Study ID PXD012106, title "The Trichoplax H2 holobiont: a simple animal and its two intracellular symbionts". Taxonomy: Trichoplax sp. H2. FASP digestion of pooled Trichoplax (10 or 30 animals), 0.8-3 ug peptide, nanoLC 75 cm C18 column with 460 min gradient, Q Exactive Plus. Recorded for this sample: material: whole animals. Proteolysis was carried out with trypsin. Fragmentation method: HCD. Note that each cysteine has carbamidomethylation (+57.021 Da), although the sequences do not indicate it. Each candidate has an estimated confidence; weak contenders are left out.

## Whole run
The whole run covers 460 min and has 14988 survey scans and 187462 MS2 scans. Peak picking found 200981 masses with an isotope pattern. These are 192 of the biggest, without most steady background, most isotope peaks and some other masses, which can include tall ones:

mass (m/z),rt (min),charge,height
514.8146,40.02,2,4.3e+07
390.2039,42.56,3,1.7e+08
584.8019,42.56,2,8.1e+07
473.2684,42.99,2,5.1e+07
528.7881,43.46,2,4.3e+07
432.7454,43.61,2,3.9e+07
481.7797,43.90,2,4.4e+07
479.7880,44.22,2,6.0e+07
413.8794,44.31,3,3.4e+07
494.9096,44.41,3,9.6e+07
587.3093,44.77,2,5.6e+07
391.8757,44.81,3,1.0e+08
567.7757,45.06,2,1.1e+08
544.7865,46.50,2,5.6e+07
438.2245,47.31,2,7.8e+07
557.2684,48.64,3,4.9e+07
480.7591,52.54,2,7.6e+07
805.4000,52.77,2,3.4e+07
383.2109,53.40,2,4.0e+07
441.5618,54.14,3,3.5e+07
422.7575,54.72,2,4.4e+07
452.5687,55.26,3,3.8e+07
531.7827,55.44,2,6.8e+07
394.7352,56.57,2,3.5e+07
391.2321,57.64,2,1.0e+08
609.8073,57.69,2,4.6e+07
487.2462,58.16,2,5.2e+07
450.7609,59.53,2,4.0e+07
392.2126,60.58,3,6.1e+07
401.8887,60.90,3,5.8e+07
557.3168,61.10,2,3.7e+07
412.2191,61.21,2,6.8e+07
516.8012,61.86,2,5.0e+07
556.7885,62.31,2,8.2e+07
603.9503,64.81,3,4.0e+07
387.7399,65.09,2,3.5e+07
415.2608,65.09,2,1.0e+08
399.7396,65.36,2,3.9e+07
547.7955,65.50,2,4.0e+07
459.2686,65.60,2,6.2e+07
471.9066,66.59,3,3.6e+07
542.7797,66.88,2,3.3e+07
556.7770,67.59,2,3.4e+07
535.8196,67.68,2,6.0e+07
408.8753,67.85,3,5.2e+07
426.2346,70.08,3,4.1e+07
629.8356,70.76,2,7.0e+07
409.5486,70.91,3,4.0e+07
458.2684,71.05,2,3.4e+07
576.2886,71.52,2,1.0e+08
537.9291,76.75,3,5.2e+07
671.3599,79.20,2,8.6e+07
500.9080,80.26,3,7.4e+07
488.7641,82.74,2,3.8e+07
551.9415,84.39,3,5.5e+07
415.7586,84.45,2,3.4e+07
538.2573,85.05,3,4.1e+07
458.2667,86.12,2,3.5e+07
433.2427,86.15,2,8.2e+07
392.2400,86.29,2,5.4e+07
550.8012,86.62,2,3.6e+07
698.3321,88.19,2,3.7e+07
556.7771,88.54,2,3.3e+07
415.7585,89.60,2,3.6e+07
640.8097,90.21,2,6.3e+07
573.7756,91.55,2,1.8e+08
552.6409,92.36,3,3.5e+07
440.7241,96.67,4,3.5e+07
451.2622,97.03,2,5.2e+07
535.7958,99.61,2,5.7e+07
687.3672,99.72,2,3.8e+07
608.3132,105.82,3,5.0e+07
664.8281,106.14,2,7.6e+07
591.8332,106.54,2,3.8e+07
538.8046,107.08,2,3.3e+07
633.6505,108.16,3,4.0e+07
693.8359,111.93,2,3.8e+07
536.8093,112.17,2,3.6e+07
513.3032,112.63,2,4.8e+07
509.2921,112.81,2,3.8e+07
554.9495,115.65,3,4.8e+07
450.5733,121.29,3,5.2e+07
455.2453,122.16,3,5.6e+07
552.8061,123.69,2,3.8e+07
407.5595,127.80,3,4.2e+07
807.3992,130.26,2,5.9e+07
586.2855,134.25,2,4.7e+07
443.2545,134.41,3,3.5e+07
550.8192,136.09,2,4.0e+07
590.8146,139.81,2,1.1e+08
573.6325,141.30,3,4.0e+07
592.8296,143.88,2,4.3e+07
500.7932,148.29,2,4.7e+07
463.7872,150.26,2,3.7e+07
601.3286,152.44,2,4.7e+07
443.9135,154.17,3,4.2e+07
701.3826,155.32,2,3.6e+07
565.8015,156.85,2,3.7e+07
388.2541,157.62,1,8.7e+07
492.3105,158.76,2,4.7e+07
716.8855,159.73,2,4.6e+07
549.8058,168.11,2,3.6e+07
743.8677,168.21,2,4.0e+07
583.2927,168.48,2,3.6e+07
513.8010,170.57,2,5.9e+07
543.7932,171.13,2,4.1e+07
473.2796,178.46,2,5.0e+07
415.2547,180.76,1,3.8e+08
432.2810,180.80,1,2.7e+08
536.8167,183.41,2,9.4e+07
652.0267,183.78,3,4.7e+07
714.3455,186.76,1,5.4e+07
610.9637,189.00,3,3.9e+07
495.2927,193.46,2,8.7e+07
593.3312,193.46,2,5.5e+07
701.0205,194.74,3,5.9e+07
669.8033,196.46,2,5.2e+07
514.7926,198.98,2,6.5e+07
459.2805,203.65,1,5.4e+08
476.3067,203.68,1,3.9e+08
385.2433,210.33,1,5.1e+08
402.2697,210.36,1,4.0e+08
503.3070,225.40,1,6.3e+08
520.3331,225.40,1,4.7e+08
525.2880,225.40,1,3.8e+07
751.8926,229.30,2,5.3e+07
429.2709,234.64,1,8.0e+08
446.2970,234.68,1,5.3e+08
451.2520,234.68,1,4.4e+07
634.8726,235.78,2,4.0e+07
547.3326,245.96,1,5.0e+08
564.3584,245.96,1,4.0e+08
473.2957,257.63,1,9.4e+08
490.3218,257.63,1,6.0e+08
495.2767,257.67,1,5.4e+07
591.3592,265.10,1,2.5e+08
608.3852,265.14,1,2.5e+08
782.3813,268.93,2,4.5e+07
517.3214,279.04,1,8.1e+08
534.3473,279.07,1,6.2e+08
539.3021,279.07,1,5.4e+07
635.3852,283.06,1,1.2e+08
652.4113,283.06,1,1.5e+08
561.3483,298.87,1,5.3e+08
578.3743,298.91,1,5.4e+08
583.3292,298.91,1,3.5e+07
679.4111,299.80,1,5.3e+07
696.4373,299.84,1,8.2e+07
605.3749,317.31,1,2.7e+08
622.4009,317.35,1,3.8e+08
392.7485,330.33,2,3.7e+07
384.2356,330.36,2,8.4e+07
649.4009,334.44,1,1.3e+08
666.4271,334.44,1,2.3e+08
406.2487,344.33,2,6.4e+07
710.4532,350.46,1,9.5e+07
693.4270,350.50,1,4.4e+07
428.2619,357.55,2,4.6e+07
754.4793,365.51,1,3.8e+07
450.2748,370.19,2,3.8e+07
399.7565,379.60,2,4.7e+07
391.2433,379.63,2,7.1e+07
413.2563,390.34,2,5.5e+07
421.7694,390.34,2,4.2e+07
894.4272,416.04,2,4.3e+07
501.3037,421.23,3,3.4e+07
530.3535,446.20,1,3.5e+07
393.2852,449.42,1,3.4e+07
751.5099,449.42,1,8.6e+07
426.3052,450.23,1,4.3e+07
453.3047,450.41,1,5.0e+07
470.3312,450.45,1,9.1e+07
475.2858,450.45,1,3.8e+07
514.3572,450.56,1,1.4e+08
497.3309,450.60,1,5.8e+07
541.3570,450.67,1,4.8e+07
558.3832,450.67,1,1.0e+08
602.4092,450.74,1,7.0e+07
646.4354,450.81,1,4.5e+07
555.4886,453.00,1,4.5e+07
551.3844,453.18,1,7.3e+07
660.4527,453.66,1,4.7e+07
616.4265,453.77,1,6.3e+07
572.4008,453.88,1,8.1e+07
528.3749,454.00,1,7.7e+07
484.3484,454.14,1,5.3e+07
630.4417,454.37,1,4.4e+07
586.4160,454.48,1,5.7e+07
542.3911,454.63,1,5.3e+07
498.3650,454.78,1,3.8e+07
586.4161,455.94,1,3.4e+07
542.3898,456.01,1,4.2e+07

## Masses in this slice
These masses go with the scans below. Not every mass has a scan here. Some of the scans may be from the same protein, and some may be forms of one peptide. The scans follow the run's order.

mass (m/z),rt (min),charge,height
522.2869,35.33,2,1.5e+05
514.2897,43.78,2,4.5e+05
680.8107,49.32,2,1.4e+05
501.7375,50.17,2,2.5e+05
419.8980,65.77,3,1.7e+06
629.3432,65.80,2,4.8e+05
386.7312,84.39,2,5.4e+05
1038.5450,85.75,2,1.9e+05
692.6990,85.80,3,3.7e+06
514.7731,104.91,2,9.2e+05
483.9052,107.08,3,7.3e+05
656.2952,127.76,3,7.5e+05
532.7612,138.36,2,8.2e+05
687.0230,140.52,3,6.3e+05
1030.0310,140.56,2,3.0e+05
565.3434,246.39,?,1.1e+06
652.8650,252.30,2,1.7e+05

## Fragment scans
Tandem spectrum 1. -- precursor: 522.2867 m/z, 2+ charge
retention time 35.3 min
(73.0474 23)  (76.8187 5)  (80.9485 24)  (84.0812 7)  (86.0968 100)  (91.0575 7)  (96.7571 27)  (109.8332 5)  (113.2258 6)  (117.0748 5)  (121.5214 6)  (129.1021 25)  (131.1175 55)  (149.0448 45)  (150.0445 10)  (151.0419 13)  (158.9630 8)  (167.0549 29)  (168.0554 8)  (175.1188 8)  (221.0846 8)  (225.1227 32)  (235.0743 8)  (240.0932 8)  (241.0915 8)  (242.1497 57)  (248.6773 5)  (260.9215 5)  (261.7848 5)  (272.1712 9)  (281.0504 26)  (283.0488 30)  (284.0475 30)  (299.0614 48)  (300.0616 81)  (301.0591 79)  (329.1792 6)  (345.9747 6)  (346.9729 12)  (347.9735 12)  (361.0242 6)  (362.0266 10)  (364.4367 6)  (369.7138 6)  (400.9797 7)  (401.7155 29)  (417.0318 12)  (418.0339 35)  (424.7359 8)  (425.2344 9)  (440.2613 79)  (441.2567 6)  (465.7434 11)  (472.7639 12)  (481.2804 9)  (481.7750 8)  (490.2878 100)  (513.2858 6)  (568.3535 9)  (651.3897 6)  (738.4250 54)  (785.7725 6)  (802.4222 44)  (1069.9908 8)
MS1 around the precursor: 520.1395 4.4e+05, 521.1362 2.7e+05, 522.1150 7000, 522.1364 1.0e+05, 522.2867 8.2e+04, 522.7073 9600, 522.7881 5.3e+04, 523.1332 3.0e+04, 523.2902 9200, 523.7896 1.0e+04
Top hit: LQSM(ox)KPAPR (prob. 0.99)
Source protein: Uncharacterized protein (TRIADDRAFT_61913, B3SCB6, Trichoplax adhaerens)
Assigned peaks: immonium K-NH3 = 84.0812; immonium L/I = 86.0968; y(1) = 175.1188; b(2)-NH3 = 225.1227; b(2) = 242.1497; y(2) = 272.1712; b(3) = 329.1792; y(7)-CH4SO++ = 369.7138; y(7)++ = 401.7155; y(4) = 440.2613; y(8)++ = 465.7434; precursor-CH4SO++ = 490.2878; precursor-H2O++ = 513.2858; y(5) = 568.3535; y(6)-CH4SO = 651.3897; y(7)-CH4SO = 738.4250; y(7) = 802.4222

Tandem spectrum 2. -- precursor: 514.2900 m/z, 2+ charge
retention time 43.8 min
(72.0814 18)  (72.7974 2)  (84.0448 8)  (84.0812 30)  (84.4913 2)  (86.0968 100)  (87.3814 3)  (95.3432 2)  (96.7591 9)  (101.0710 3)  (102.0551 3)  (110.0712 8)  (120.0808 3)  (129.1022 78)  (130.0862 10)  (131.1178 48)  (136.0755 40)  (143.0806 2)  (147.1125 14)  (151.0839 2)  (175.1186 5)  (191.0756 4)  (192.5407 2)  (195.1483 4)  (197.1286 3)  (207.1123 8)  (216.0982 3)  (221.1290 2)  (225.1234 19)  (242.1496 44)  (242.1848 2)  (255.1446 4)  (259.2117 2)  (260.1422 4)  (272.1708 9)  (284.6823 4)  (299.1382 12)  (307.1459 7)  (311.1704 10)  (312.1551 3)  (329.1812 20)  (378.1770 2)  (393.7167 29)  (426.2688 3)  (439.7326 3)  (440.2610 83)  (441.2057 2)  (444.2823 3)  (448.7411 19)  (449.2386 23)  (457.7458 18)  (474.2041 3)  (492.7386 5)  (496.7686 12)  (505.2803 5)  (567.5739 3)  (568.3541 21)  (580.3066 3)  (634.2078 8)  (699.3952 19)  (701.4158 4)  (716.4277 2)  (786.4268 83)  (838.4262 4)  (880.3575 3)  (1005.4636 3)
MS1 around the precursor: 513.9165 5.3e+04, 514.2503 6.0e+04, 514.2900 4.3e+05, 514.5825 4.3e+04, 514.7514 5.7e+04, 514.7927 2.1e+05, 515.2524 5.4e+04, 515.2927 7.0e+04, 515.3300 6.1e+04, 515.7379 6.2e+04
Compared with scan 1, the neutral mass is about 15.99 Da lighter. The peaks in common include that scan's b(2), b(3), y(1), y(2), y(4) and y(5). Shifted by that mass, divided by the ion's charge: that scan's y(7) to 786.4268, y(7)++ to 393.7167, y(8)++ to 457.7458.
Top hit: LQSMKPAPR (prob. 0.99)
Source protein: Uncharacterized protein (TRIADDRAFT_61913, B3SCB6, Trichoplax adhaerens)
Assigned peaks: immonium Q-NH3 = 84.0448; immonium K-NH3 = 84.0812; immonium L/I = 86.0968; immonium Q = 101.0710; y(1) = 175.1186; int(QS) = 216.0982; b(2)-NH3 = 225.1234; b(2) = 242.1496; y(2)-NH3 = 255.1446; int(MK) = 260.1422; y(2) = 272.1708; y(5)++ = 284.6823; b(3)-H2O = 311.1704; b(3)-NH3 = 312.1551; b(3) = 329.1812; y(7)++ = 393.7167; y(4) = 440.2610; y(8)-H2O++ = 448.7411; y(8)++ = 457.7458; precursor-H2O++ = 505.2803; y(5) = 568.3541; y(6) = 699.3952; y(7) = 786.4268

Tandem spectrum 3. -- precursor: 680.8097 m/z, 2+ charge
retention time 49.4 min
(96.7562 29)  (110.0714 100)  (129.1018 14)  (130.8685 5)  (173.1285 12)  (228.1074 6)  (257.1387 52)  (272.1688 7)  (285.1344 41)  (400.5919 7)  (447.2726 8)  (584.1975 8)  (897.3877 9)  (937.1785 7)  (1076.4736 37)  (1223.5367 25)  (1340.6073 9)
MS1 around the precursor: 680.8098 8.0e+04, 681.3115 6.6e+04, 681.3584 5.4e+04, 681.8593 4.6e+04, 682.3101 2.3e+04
Top hit: HFNSNQGQSWR (prob. 0.60)
Source protein: Uncharacterized protein (TRIADDRAFT_61913, B3SCB6, Trichoplax adhaerens), if the peptide is right
Assigned peaks: immonium H = 110.0714; a(2) = 257.1387; b(2) = 285.1344; y(9) = 1076.4736; y(10) = 1223.5367

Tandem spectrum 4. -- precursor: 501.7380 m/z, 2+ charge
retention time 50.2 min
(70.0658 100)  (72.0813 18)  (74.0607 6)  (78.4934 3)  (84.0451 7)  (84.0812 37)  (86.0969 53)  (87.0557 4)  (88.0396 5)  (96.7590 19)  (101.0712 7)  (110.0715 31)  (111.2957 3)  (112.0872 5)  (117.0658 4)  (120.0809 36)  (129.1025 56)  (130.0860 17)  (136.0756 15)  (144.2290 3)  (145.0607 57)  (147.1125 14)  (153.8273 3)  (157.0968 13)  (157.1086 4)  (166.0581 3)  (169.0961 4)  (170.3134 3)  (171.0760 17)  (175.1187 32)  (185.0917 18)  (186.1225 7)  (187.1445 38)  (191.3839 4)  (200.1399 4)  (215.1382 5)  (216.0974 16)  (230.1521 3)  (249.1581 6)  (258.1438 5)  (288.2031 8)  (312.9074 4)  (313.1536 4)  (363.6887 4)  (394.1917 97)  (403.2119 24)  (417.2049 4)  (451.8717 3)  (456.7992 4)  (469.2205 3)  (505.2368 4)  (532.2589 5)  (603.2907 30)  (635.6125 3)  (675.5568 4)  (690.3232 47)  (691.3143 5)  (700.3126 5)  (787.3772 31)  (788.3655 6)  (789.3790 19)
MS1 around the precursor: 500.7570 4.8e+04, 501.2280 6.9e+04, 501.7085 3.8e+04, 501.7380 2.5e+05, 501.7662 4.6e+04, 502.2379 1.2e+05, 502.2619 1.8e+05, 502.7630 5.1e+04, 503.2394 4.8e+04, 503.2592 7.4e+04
Top hit: SGAPSAEPMR (prob. 0.99)
Source protein: Uncharacterized protein (TRIADDRAFT_61913, B3SCB6, Trichoplax adhaerens)
Assigned peaks: immonium P = 70.0658; immonium E-H2O = 84.0451; immonium R-NH3 = 112.0872; a(2) = 117.0658; b(2) = 145.0607; int(PS-CO) = 157.0968; y(1)-H2O = 157.1086; int(AP) = 169.0961; y(1) = 175.1187; int(PS) = 185.0917; b(3) = 216.0974; b(4) = 313.1536; y(7)++ = 394.1917; y(3) = 403.2119; y(4) = 532.2589; y(5) = 603.2907; y(6) = 690.3232; y(7) = 787.3772

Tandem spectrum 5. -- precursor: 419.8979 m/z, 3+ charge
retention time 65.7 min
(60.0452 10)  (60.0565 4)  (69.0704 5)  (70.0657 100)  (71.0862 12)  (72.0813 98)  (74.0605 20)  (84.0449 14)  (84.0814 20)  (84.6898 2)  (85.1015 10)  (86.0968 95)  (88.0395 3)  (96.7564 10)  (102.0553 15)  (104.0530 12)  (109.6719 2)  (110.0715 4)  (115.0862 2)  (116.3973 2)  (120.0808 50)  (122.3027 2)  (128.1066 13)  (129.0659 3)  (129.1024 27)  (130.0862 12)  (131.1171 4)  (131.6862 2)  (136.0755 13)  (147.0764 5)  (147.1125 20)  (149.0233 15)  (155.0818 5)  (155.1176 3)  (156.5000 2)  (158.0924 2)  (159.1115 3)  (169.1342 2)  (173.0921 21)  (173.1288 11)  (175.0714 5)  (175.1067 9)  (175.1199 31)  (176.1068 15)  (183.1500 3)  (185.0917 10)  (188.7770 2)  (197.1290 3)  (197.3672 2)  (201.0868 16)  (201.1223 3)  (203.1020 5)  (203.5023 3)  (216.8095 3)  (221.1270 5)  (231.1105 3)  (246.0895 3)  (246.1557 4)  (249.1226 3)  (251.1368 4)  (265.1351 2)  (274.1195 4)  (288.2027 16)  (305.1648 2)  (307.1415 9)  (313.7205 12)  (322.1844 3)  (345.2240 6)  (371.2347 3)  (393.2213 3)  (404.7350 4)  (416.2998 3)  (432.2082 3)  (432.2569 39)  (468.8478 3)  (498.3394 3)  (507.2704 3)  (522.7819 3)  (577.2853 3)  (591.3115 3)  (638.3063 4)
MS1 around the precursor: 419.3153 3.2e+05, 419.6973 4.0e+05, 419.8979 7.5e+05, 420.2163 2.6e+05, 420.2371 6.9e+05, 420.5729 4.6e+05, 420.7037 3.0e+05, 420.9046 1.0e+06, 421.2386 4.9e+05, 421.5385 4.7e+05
Top hit: TKDSPPSISVAR (prob. 0.98)
Source protein: valine--tRNA ligase (TRIADDRAFT_21001, B3RP34, Trichoplax adhaerens)
Assigned peaks: immonium S = 60.0452; immonium P = 70.0657; immonium V = 72.0813; a(1) = 74.0605; immonium K-NH3 = 84.0814; immonium L/I = 86.0968; immonium D = 88.0395; y(1)-NH3 = 158.0924; b(3)++ = 173.0921; int(SI-CO) = 173.1288; y(1) = 175.1199; int(SP) = 185.0917; int(SI) = 201.1223; y(2) = 246.1557; b(5)++ = 265.1351; y(3) = 345.2240; y(8)-H2O++ = 404.7350; b(4) = 432.2082; y(4) = 432.2569

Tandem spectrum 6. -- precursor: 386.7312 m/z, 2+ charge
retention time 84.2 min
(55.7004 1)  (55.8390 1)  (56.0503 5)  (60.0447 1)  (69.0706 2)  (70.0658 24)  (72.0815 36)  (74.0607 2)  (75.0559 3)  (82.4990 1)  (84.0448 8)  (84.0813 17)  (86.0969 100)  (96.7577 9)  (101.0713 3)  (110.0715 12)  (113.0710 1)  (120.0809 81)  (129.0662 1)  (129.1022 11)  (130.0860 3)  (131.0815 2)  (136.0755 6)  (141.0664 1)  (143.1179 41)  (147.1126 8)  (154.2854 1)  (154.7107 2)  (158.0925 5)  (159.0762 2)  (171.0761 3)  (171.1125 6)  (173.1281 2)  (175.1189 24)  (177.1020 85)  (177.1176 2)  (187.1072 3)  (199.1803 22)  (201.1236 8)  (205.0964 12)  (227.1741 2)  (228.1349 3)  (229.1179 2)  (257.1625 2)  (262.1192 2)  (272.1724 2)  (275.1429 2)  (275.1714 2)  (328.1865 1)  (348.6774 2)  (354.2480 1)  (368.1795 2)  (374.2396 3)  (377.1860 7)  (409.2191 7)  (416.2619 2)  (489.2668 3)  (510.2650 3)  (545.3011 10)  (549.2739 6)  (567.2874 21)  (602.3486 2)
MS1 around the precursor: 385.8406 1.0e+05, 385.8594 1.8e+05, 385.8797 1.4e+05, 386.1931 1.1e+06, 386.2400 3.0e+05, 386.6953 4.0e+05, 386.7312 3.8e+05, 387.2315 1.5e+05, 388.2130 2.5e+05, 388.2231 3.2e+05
Top hit: GIIDVQK (prob. 0.90); else GILDVQK (prob. 0.10)
Source protein: valine--tRNA ligase (TRIADDRAFT_21001, B3RP34, Trichoplax adhaerens)
Assigned peaks for the leading candidate: immonium V = 72.0815; immonium Q-NH3 = 84.0448; immonium K-NH3 = 84.0813; immonium L/I = 86.0969; immonium Q = 101.0713; y(1)-H2O = 129.1022; y(1)-NH3 = 130.0860; a(2) = 143.1179; y(1) = 147.1126; b(2) = 171.1125; y(2)-H2O = 257.1625; y(2) = 275.1714; int(IDV) = 328.1865; y(3) = 374.2396; y(4) = 489.2668; y(5) = 602.3486

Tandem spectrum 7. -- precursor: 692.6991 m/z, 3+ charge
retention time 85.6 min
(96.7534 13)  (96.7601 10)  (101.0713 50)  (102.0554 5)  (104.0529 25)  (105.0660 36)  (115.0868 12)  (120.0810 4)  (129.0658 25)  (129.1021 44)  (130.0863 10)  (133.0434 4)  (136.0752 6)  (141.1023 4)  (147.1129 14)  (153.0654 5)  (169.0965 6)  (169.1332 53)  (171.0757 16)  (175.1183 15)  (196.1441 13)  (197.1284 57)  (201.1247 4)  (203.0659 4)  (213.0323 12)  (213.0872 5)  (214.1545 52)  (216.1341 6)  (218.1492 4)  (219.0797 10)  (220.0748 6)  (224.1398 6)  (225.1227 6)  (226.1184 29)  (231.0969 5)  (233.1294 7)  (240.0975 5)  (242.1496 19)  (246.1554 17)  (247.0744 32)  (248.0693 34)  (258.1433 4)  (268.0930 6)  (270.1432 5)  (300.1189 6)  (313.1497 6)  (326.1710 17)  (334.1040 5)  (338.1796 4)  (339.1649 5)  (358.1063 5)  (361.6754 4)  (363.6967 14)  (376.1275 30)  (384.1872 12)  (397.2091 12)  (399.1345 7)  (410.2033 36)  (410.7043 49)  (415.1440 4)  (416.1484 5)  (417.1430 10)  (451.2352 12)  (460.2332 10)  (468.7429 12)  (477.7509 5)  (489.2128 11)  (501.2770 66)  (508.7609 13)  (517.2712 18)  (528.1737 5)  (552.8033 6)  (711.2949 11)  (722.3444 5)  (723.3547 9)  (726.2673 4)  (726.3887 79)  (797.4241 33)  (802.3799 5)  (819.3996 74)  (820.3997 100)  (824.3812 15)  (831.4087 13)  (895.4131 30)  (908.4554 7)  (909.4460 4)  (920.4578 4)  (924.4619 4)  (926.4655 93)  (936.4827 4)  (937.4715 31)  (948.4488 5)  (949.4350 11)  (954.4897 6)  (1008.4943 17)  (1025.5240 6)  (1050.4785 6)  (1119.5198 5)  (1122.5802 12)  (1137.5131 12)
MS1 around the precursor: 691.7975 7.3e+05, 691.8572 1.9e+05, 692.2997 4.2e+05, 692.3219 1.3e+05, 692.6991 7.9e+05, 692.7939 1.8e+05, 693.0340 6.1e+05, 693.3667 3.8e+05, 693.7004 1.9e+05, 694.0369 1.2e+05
Top hit: QINSKPATNPVEAPQPATGR (prob. 0.90)
Source protein: Uncharacterized protein (TRIADDRAFT_61913, B3SCB6, Trichoplax adhaerens)
Assigned peaks: a(1) = 101.0713; immonium E = 102.0554; y(1) = 175.1183; a(2) = 214.1545; b(2)-H2O = 224.1398; b(2)-NH3 = 225.1227; b(2) = 242.1496; int(PAT) = 270.1432; int(TNP) = 313.1497; b(6)-NH3++ = 326.1710; b(3)-H2O = 338.1796; b(3)-NH3 = 339.1649; y(7)++ = 363.6967; int(PATN) = 384.1872; int(PVEA) = 397.2091; b(9)-H2O++ = 468.7429; b(9)++ = 477.7509; y(5) = 501.2770; b(10)-H2O++ = 517.2712; y(7) = 726.3887; y(8) = 797.4241; y(9)-H2O = 908.4554; y(9)-NH3 = 909.4460; y(9) = 926.4655; b(9)-H2O = 936.4827; b(9)-NH3 = 937.4715; b(9) = 954.4897; y(10)-NH3 = 1008.4943; y(10) = 1025.5240; y(11) = 1122.5802

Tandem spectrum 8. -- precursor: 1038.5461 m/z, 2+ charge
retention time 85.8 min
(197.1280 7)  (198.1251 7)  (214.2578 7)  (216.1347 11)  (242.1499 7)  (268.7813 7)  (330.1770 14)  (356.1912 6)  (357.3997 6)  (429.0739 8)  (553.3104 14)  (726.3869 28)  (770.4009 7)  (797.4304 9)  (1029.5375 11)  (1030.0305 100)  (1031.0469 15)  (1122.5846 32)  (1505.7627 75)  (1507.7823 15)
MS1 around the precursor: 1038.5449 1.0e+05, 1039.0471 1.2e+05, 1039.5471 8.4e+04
The same neutral mass as scan 7, at another charge and at about the same time. Shared peaks include that scan's b(2), y(7), y(8) and y(11).
Top hit: QINSKPATNPVEAPQPATGR (prob. 0.90)
Source protein: Uncharacterized protein (TRIADDRAFT_61913, B3SCB6, Trichoplax adhaerens)
Assigned peaks: int(PV) = 197.1280; int(SK-H2O) = 198.1251; int(SK) = 216.1347; b(2) = 242.1499; int(NSK) = 330.1770; b(3) = 356.1912; b(5)-H2O = 553.3104; y(7) = 726.3869; y(8) = 797.4304; precursor-H2O++ = 1029.5375; precursor-NH3++ = 1030.0305; y(11) = 1122.5846; y(15) = 1505.7627

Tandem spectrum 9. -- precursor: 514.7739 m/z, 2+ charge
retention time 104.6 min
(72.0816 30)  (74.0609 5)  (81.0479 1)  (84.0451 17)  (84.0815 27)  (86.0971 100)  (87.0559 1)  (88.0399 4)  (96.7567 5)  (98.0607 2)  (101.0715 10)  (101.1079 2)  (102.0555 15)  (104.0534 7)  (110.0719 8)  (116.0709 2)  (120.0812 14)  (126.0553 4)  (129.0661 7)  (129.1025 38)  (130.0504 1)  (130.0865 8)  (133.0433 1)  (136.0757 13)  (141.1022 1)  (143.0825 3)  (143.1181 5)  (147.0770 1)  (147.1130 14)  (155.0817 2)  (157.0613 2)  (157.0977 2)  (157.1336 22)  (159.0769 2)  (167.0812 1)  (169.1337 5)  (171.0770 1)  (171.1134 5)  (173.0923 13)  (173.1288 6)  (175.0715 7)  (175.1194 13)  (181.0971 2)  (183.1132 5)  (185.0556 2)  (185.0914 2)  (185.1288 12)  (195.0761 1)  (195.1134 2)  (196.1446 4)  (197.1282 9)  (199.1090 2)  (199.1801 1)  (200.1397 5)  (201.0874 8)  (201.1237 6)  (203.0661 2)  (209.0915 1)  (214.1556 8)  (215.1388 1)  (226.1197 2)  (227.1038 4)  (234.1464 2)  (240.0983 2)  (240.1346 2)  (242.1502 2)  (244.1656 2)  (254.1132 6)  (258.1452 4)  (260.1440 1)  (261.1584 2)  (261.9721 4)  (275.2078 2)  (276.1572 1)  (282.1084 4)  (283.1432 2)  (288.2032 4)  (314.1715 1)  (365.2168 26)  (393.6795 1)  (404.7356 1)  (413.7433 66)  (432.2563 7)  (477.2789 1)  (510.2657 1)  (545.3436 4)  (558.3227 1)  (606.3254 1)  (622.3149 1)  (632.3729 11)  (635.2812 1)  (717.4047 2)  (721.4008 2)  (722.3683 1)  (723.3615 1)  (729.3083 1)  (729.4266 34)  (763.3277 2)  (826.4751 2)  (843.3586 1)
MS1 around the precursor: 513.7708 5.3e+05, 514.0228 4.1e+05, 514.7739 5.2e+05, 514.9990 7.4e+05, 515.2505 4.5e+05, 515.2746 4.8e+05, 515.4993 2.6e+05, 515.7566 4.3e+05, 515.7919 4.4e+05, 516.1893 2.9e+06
Against scan 5, this peptide measures about 229.14 Da lighter. Shared peaks include scan 5's y(1) and y(4). Moved by the same mass: scan 5's b(4) to 203.0661 (b(2) here).
Top hit: DSPPSISVAR (prob. 0.75)
Source protein: valine--tRNA ligase (TRIADDRAFT_21001, B3RP34, Trichoplax adhaerens), if the peptide is right
Assigned peaks: immonium V = 72.0816; immonium L/I = 86.0971; a(1) = 88.0399; int(VA-CO) = 143.1181; int(SP-CO) = 157.0977; int(SP-H2O) = 167.0812; int(VA) = 171.1134; int(SI-CO) = 173.1288; a(2) = 175.0715; y(1) = 175.1194; int(SI-H2O) = 183.1132; b(2)-H2O = 185.0556; int(SP) = 185.0914; int(PP) = 195.1134; int(SI) = 201.1237; b(2) = 203.0661; int(SVA-H2O) = 240.1346; int(SVA) = 258.1452; b(3)-H2O = 282.1084; y(7)++ = 365.2168; y(8)-H2O++ = 404.7356; y(8)++ = 413.7433; y(4) = 432.2563; y(5) = 545.3436; y(6) = 632.3729; y(7) = 729.4266; y(8) = 826.4751

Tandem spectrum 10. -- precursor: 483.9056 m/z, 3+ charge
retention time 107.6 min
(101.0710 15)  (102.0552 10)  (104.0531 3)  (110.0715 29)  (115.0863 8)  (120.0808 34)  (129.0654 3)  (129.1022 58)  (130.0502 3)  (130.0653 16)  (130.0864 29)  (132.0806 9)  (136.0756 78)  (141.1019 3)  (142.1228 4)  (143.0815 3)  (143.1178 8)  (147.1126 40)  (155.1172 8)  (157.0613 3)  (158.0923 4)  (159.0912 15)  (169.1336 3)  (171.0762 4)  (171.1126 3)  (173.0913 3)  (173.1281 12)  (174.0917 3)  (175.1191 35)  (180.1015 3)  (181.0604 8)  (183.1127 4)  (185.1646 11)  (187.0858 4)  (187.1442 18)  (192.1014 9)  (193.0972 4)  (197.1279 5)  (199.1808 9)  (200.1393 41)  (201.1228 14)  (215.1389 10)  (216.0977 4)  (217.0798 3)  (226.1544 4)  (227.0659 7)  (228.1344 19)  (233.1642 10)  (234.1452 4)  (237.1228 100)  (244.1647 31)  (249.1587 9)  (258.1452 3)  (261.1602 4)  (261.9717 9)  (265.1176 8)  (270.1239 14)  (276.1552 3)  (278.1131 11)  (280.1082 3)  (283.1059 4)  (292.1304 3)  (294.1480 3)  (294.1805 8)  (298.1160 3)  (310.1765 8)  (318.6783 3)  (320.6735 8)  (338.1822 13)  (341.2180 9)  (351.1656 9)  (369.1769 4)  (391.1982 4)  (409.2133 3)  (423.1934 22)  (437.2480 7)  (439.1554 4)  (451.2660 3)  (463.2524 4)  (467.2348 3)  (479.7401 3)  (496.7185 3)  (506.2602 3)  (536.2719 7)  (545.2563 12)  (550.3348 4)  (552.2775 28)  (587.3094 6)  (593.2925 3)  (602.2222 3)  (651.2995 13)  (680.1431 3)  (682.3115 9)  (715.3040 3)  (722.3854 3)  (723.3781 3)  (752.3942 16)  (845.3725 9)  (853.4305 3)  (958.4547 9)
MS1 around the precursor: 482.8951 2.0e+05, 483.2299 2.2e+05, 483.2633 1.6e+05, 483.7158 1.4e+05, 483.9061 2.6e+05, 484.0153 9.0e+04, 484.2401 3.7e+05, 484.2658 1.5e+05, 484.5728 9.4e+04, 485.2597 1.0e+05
Top hit: TYNILYHGDEPK (prob. 0.99)
Source protein: Uncharacterized protein (TRIADDRAFT_61913, B3SCB6, Trichoplax adhaerens)
Assigned peaks: immonium E = 102.0552; immonium H = 110.0715; y(1)-H2O = 129.1022; y(1)-NH3 = 130.0864; immonium Y = 136.0756; y(1) = 147.1126; y(2)-H2O = 226.1544; a(2) = 237.1228; y(2) = 244.1647; b(2) = 265.1176; int(NIL) = 341.2180; a(3) = 351.1656; int(YNI) = 391.1982; y(7)++ = 423.1934; int(HGDE) = 439.1554; y(8)++ = 479.7401; y(9)++ = 536.2719; y(5) = 545.2563; b(5)-H2O = 587.3094; y(10)++ = 593.2925; y(6) = 682.3115; y(7) = 845.3725; y(8) = 958.4547

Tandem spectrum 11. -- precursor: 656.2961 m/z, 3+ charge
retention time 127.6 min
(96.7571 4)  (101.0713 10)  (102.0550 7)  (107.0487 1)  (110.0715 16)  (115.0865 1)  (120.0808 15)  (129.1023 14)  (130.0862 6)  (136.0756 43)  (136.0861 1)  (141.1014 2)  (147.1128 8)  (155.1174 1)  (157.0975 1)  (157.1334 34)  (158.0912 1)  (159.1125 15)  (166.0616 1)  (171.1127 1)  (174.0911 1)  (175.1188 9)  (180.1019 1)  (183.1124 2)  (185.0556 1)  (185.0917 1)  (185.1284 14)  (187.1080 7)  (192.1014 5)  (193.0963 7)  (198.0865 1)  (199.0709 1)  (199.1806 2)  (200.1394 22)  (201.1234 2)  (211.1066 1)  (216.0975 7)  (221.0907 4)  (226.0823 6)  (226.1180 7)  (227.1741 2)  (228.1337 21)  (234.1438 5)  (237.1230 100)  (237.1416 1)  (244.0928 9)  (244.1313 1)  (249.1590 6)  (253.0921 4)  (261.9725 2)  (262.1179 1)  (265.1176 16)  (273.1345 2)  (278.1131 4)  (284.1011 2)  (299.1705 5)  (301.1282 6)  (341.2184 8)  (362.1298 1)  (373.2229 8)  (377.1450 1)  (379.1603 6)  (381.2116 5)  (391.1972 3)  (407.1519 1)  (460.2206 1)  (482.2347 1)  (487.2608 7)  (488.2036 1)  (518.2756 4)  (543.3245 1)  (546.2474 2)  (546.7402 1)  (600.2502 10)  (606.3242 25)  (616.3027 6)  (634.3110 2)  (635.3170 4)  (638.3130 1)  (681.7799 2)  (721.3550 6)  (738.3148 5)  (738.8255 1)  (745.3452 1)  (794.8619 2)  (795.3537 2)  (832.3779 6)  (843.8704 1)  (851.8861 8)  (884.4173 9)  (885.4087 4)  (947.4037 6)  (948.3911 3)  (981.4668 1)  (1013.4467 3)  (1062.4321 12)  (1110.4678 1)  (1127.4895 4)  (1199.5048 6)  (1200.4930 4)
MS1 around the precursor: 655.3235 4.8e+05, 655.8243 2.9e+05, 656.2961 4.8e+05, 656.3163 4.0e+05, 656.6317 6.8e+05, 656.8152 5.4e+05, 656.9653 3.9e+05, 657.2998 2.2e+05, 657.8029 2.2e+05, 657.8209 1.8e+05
Top hit: TYNILYHDDSEENPTR (prob. 0.99)
Source protein: Uncharacterized protein (TRIADDRAFT_61913, B3SCB6, Trichoplax adhaerens)
Assigned peaks: immonium E = 102.0550; immonium H = 110.0715; immonium Y = 136.0756; y(1)-NH3 = 158.0912; y(1) = 175.1188; int(IL-CO) = 199.1806; int(NI-CO) = 200.1394; int(EN-CO) = 216.0975; int(EN-H2O) = 226.0823; int(IL) = 227.1741; int(NI) = 228.1337; a(2) = 237.1230; int(EN) = 244.0928; y(4)++ = 244.1313; int(HD) = 253.0921; b(2) = 265.1176; int(YH-CO) = 273.1345; int(YN) = 278.1131; int(YH) = 301.1282; int(NIL) = 341.2184; b(3)-NH3 = 362.1298; y(3) = 373.2229; b(3) = 379.1603; int(YNI) = 391.1972; y(4) = 487.2608; y(10)++ = 600.2502; y(5) = 616.3027; y(11)++ = 681.7799; y(12)++ = 738.3148; y(6) = 745.3452; y(13)++ = 794.8619; y(7) = 832.3779; y(14)++ = 851.8861; y(8) = 947.4037; y(9) = 1062.4321

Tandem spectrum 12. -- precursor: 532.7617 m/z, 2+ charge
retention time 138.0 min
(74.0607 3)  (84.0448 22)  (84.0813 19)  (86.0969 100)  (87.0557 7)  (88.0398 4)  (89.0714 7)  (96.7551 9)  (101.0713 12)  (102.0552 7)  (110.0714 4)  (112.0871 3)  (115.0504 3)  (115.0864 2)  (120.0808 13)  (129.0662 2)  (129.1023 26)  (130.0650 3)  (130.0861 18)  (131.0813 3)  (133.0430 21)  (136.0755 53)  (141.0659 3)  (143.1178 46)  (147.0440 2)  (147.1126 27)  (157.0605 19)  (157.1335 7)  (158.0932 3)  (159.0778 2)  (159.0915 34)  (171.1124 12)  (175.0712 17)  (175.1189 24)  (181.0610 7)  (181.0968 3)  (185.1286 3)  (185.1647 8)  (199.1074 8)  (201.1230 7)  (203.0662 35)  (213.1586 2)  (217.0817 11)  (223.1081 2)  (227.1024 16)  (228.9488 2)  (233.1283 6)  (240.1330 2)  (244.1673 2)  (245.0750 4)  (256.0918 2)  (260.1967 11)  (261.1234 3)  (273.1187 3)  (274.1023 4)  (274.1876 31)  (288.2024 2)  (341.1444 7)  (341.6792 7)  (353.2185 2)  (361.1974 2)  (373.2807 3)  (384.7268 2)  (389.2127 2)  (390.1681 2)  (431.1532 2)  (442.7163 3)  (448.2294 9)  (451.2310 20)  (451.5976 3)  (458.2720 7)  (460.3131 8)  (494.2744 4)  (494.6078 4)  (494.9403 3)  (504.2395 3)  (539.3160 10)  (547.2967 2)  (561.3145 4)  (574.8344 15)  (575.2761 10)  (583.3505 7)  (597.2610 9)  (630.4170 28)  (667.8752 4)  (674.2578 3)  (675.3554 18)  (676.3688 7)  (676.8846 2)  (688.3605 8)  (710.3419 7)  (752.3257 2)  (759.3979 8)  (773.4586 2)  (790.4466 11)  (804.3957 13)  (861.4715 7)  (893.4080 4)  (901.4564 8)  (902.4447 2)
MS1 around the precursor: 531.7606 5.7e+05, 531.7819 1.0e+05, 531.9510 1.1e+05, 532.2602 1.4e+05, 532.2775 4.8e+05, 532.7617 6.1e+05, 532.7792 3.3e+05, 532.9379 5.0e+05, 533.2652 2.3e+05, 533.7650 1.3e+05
Top hit: YPENLSWR (prob. 0.99)
Source protein: valine--tRNA ligase (TRIADDRAFT_21001, B3RP34, Trichoplax adhaerens)
Assigned peaks: immonium E-H2O = 84.0448; immonium L/I = 86.0969; immonium N = 87.0557; immonium E = 102.0552; immonium R-NH3 = 112.0871; immonium Y = 136.0755; y(1)-NH3 = 158.0932; immonium W = 159.0915; y(1) = 175.1189; a(2) = 233.1283; b(2) = 261.1234; int(PEN) = 341.1444; y(2) = 361.1974; b(3) = 390.1681; y(7)-NH3++ = 442.7163; y(3) = 448.2294; y(7)++ = 451.2310; y(4) = 561.3145; y(5) = 675.3554; y(6) = 804.3957; y(7) = 901.4564
Likely interfering peptide: AVSHSDIQALADDVR [z=3] - b(2) = 171.1124; y(2) = 274.1876; y(3) = 389.2127; y(4) = 504.2395; y(5) = 575.2761; b(6) = 597.2610; y(6) = 688.3605; b(7) = 710.3419; y(7) = 759.3979

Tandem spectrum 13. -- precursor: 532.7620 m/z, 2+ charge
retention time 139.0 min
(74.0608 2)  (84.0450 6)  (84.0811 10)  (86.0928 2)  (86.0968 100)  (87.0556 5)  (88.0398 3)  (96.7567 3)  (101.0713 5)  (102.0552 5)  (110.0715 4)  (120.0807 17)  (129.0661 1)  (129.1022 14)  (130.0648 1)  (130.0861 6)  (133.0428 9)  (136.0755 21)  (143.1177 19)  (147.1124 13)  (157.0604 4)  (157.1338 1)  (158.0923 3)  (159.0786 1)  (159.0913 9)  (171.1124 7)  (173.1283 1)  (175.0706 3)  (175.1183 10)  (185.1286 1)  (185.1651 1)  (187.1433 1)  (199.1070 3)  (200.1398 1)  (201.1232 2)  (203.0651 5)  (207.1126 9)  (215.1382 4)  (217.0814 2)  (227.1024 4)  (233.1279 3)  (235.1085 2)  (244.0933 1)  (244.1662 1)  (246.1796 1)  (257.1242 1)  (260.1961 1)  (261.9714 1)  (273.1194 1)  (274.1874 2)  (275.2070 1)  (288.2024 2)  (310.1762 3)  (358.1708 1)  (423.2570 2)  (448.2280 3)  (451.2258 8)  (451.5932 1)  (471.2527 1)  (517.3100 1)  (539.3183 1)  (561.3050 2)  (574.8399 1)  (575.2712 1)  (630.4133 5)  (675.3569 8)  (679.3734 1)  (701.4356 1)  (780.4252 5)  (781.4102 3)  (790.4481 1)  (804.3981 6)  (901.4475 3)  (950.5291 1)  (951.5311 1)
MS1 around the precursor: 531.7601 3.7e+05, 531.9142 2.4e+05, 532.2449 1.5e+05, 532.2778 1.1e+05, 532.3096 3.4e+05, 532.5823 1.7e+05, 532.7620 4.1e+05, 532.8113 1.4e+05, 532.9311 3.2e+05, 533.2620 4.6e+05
The same precursor as scan 12. Shared peaks include that scan's y(1), y(3), y(4), y(5), y(6), y(7) and y(7)++.
Top hit: YPENLSWR (prob. 0.99)
Source protein: valine--tRNA ligase (TRIADDRAFT_21001, B3RP34, Trichoplax adhaerens)
Assigned peaks: immonium E-H2O = 84.0450; immonium L/I = 86.0968; immonium N = 87.0556; immonium E = 102.0552; immonium Y = 136.0755; y(1)-NH3 = 158.0923; immonium W = 159.0913; int(LS-CO) = 173.1283; y(1) = 175.1183; int(PE-CO) = 199.1070; int(LS) = 201.1232; int(PE) = 227.1024; a(2) = 233.1279; int(EN) = 244.0933; y(3) = 448.2280; y(7)++ = 451.2258; y(4) = 561.3050; y(5) = 675.3569; y(6) = 804.3981; y(7) = 901.4475
Likely interfering peptide: LGITQQLYK [z=2] - y(1) = 147.1124; b(2) = 171.1124; y(2) = 310.1762; y(3) = 423.2570; y(5) = 679.3734; y(6) = 780.4252; y(8) = 950.5291

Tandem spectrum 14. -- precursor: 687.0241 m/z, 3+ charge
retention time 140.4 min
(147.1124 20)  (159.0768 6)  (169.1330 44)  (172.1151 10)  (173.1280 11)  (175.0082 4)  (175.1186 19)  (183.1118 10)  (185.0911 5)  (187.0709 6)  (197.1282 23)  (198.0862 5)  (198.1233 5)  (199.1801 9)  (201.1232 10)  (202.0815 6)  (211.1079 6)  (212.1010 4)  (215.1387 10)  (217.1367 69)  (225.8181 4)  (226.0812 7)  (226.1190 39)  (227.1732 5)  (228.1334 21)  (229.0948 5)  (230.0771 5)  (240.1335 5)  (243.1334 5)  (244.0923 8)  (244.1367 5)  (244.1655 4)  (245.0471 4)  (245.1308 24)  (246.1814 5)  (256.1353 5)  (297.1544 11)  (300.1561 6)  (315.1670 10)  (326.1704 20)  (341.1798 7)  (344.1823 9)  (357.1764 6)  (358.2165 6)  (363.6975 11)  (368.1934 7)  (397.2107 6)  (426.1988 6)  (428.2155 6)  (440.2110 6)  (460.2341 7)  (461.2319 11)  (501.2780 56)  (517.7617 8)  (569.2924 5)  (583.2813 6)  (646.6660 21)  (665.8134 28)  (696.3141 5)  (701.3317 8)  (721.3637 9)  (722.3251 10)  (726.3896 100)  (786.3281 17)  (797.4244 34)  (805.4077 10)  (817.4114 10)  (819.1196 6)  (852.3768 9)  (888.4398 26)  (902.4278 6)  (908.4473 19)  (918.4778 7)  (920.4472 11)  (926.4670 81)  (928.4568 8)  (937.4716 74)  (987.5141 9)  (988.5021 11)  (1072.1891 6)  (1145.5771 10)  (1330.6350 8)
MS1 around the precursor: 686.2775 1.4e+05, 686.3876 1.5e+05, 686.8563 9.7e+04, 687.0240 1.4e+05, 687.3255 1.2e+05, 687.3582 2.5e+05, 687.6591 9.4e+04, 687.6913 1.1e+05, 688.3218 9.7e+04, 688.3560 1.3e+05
Relative to scan 7, the neutral mass is about 17.03 Da lighter. Shared peaks include scan 7's y(1), y(5), y(7), y(7)++, y(8) and y(9). Moved by the same mass: scan 7's b(9) to 937.4716.
Top hit: (pyro)-QINSKPATNPVEAPQPATGR (prob. 0.99)
Source protein: Uncharacterized protein (TRIADDRAFT_61913, B3SCB6, Trichoplax adhaerens)
Assigned peaks: int(TG) = 159.0768; y(1) = 175.1186; a(2) = 197.1282; int(PQ-CO) = 198.1233; int(NS) = 202.0815; int(NP) = 212.1010; int(PQ) = 226.1190; int(IN) = 228.1334; int(APQ) = 297.1544; int(VEA) = 300.1561; y(6)++ = 315.1670; b(6)++ = 326.1704; y(7)++ = 363.6975; b(4) = 426.1988; int(NPVE) = 440.2110; b(9)-H2O++ = 460.2341; y(5) = 501.2780; b(10)++ = 517.7617; y(7) = 726.3896; y(8) = 797.4244; b(8)-H2O = 805.4077; y(9)-H2O = 908.4473; b(9)-NH3 = 920.4472; y(9) = 926.4670; b(9) = 937.4716

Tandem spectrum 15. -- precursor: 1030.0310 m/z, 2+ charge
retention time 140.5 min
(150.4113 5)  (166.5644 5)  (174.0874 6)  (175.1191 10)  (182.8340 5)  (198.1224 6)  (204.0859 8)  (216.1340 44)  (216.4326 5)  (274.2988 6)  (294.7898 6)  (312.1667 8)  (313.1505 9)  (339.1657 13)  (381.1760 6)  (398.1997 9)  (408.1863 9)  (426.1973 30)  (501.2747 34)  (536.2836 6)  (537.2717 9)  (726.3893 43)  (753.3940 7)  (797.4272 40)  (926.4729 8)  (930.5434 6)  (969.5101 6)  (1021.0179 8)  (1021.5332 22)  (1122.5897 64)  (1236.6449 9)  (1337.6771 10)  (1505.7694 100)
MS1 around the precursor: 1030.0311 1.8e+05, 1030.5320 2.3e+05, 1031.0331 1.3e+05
Same neutral mass as scan 14, at another charge and at about the same time. Shared peaks include scan 14's b(4), y(1), y(5), y(7), y(8) and y(9).
Top hit: (pyro)-QINSKPATNPVEAPQPATGR (prob. 0.99)
Source protein: Uncharacterized protein (TRIADDRAFT_61913, B3SCB6, Trichoplax adhaerens)
Assigned peaks: y(1) = 175.1191; int(SK-H2O) = 198.1224; int(SK) = 216.1340; int(TNP) = 313.1505; b(3) = 339.1657; b(4)-H2O = 408.1863; b(4) = 426.1973; y(5) = 501.2747; b(5)-H2O = 536.2836; b(5)-NH3 = 537.2717; y(7) = 726.3893; y(15)++ = 753.3940; y(8) = 797.4272; y(9) = 926.4729; precursor-H2O++ = 1021.0179; y(11) = 1122.5897; y(12) = 1236.6449; y(13) = 1337.6771; y(15) = 1505.7694

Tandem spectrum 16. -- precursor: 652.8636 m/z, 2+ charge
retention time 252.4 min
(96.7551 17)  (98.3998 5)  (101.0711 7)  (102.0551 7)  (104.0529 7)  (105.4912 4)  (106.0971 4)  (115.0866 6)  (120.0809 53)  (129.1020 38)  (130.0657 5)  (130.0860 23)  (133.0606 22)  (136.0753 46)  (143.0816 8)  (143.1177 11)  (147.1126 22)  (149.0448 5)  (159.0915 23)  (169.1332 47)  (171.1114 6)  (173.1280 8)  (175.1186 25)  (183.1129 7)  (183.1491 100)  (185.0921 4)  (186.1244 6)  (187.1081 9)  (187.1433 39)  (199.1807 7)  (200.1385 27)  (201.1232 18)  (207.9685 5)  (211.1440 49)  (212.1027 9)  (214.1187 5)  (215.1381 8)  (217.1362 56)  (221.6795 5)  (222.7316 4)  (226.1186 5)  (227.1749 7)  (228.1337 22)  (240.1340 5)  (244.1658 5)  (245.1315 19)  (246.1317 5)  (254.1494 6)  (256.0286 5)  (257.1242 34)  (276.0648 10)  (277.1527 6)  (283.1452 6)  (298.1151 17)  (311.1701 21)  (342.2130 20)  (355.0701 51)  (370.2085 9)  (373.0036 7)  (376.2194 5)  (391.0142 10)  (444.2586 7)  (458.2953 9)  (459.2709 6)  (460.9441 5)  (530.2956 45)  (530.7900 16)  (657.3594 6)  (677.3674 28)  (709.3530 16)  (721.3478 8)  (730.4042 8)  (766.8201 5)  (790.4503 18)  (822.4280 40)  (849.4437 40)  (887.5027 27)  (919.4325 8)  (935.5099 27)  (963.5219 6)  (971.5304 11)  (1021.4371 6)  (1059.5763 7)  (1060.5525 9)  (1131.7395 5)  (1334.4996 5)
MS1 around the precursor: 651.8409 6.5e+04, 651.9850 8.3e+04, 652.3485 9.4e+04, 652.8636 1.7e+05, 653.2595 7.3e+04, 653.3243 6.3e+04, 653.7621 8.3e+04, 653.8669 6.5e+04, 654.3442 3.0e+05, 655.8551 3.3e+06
Top hit: AANILLDAFGTAK (prob. 0.99)
Source protein: Myosin motor domain-containing protein (TRIADDRAFT_11177, B3S527, Trichoplax adhaerens)
Assigned peaks: a(2) = 115.0866; immonium F = 120.0809; y(1)-H2O = 129.1020; y(1)-NH3 = 130.0860; b(2) = 143.0816; y(1) = 147.1126; y(2)-H2O = 200.1385; y(2)-NH3 = 201.1232; b(3) = 257.1242; a(4) = 342.2130; b(4) = 370.2085; y(4) = 376.2194; y(7) = 709.3530; y(8) = 822.4280

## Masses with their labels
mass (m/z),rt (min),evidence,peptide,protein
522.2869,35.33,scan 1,LQSM(ox)KPAPR,Uncharacterized protein (B3SCB6)
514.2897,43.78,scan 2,LQSMKPAPR,Uncharacterized protein (B3SCB6)
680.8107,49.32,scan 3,HFNSNQGQSWR (uncertain),"Uncharacterized protein (B3SCB6), if the peptide is right"
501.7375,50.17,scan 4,SGAPSAEPMR,Uncharacterized protein (B3SCB6)
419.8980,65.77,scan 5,TKDSPPSISVAR,valine--tRNA ligase (B3RP34)
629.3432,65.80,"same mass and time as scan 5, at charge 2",TKDSPPSISVAR,valine--tRNA ligase (B3RP34)
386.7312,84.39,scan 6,GIIDVQK,valine--tRNA ligase (B3RP34)
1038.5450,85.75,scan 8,QINSKPATNPVEAPQPATGR,Uncharacterized protein (B3SCB6)
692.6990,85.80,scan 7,QINSKPATNPVEAPQPATGR,Uncharacterized protein (B3SCB6)
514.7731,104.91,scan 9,DSPPSISVAR (uncertain),"valine--tRNA ligase (B3RP34), if the peptide is right"
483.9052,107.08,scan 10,TYNILYHGDEPK,Uncharacterized protein (B3SCB6)
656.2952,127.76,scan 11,TYNILYHDDSEENPTR,Uncharacterized protein (B3SCB6)
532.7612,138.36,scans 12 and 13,YPENLSWR,valine--tRNA ligase (B3RP34)
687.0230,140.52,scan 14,(pyro)-QINSKPATNPVEAPQPATGR,Uncharacterized protein (B3SCB6)
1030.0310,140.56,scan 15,(pyro)-QINSKPATNPVEAPQPATGR,Uncharacterized protein (B3SCB6)
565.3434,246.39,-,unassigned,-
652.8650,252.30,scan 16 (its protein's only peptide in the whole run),AANILLDAFGTAK,Myosin motor domain-containing protein (B3S527) (rests on one peptide)

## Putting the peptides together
- Scans 1, 2, 4, 7, 8, 10, 11, 14 and 15: 5 peptides of Uncharacterized protein (TRIADDRAFT_61913, B3SCB6, Trichoplax adhaerens). These scans cover residues 67-78, 83-92 and 130-174 of its 335 residues. Scan 3 may belong here too.
- Scans 5, 6, 12 and 13: 3 peptides of valine--tRNA ligase (TRIADDRAFT_21001, B3RP34, Trichoplax adhaerens). These scans cover residues 876-895 and 987-993 of its 1055 residues. Scan 9 may belong here too.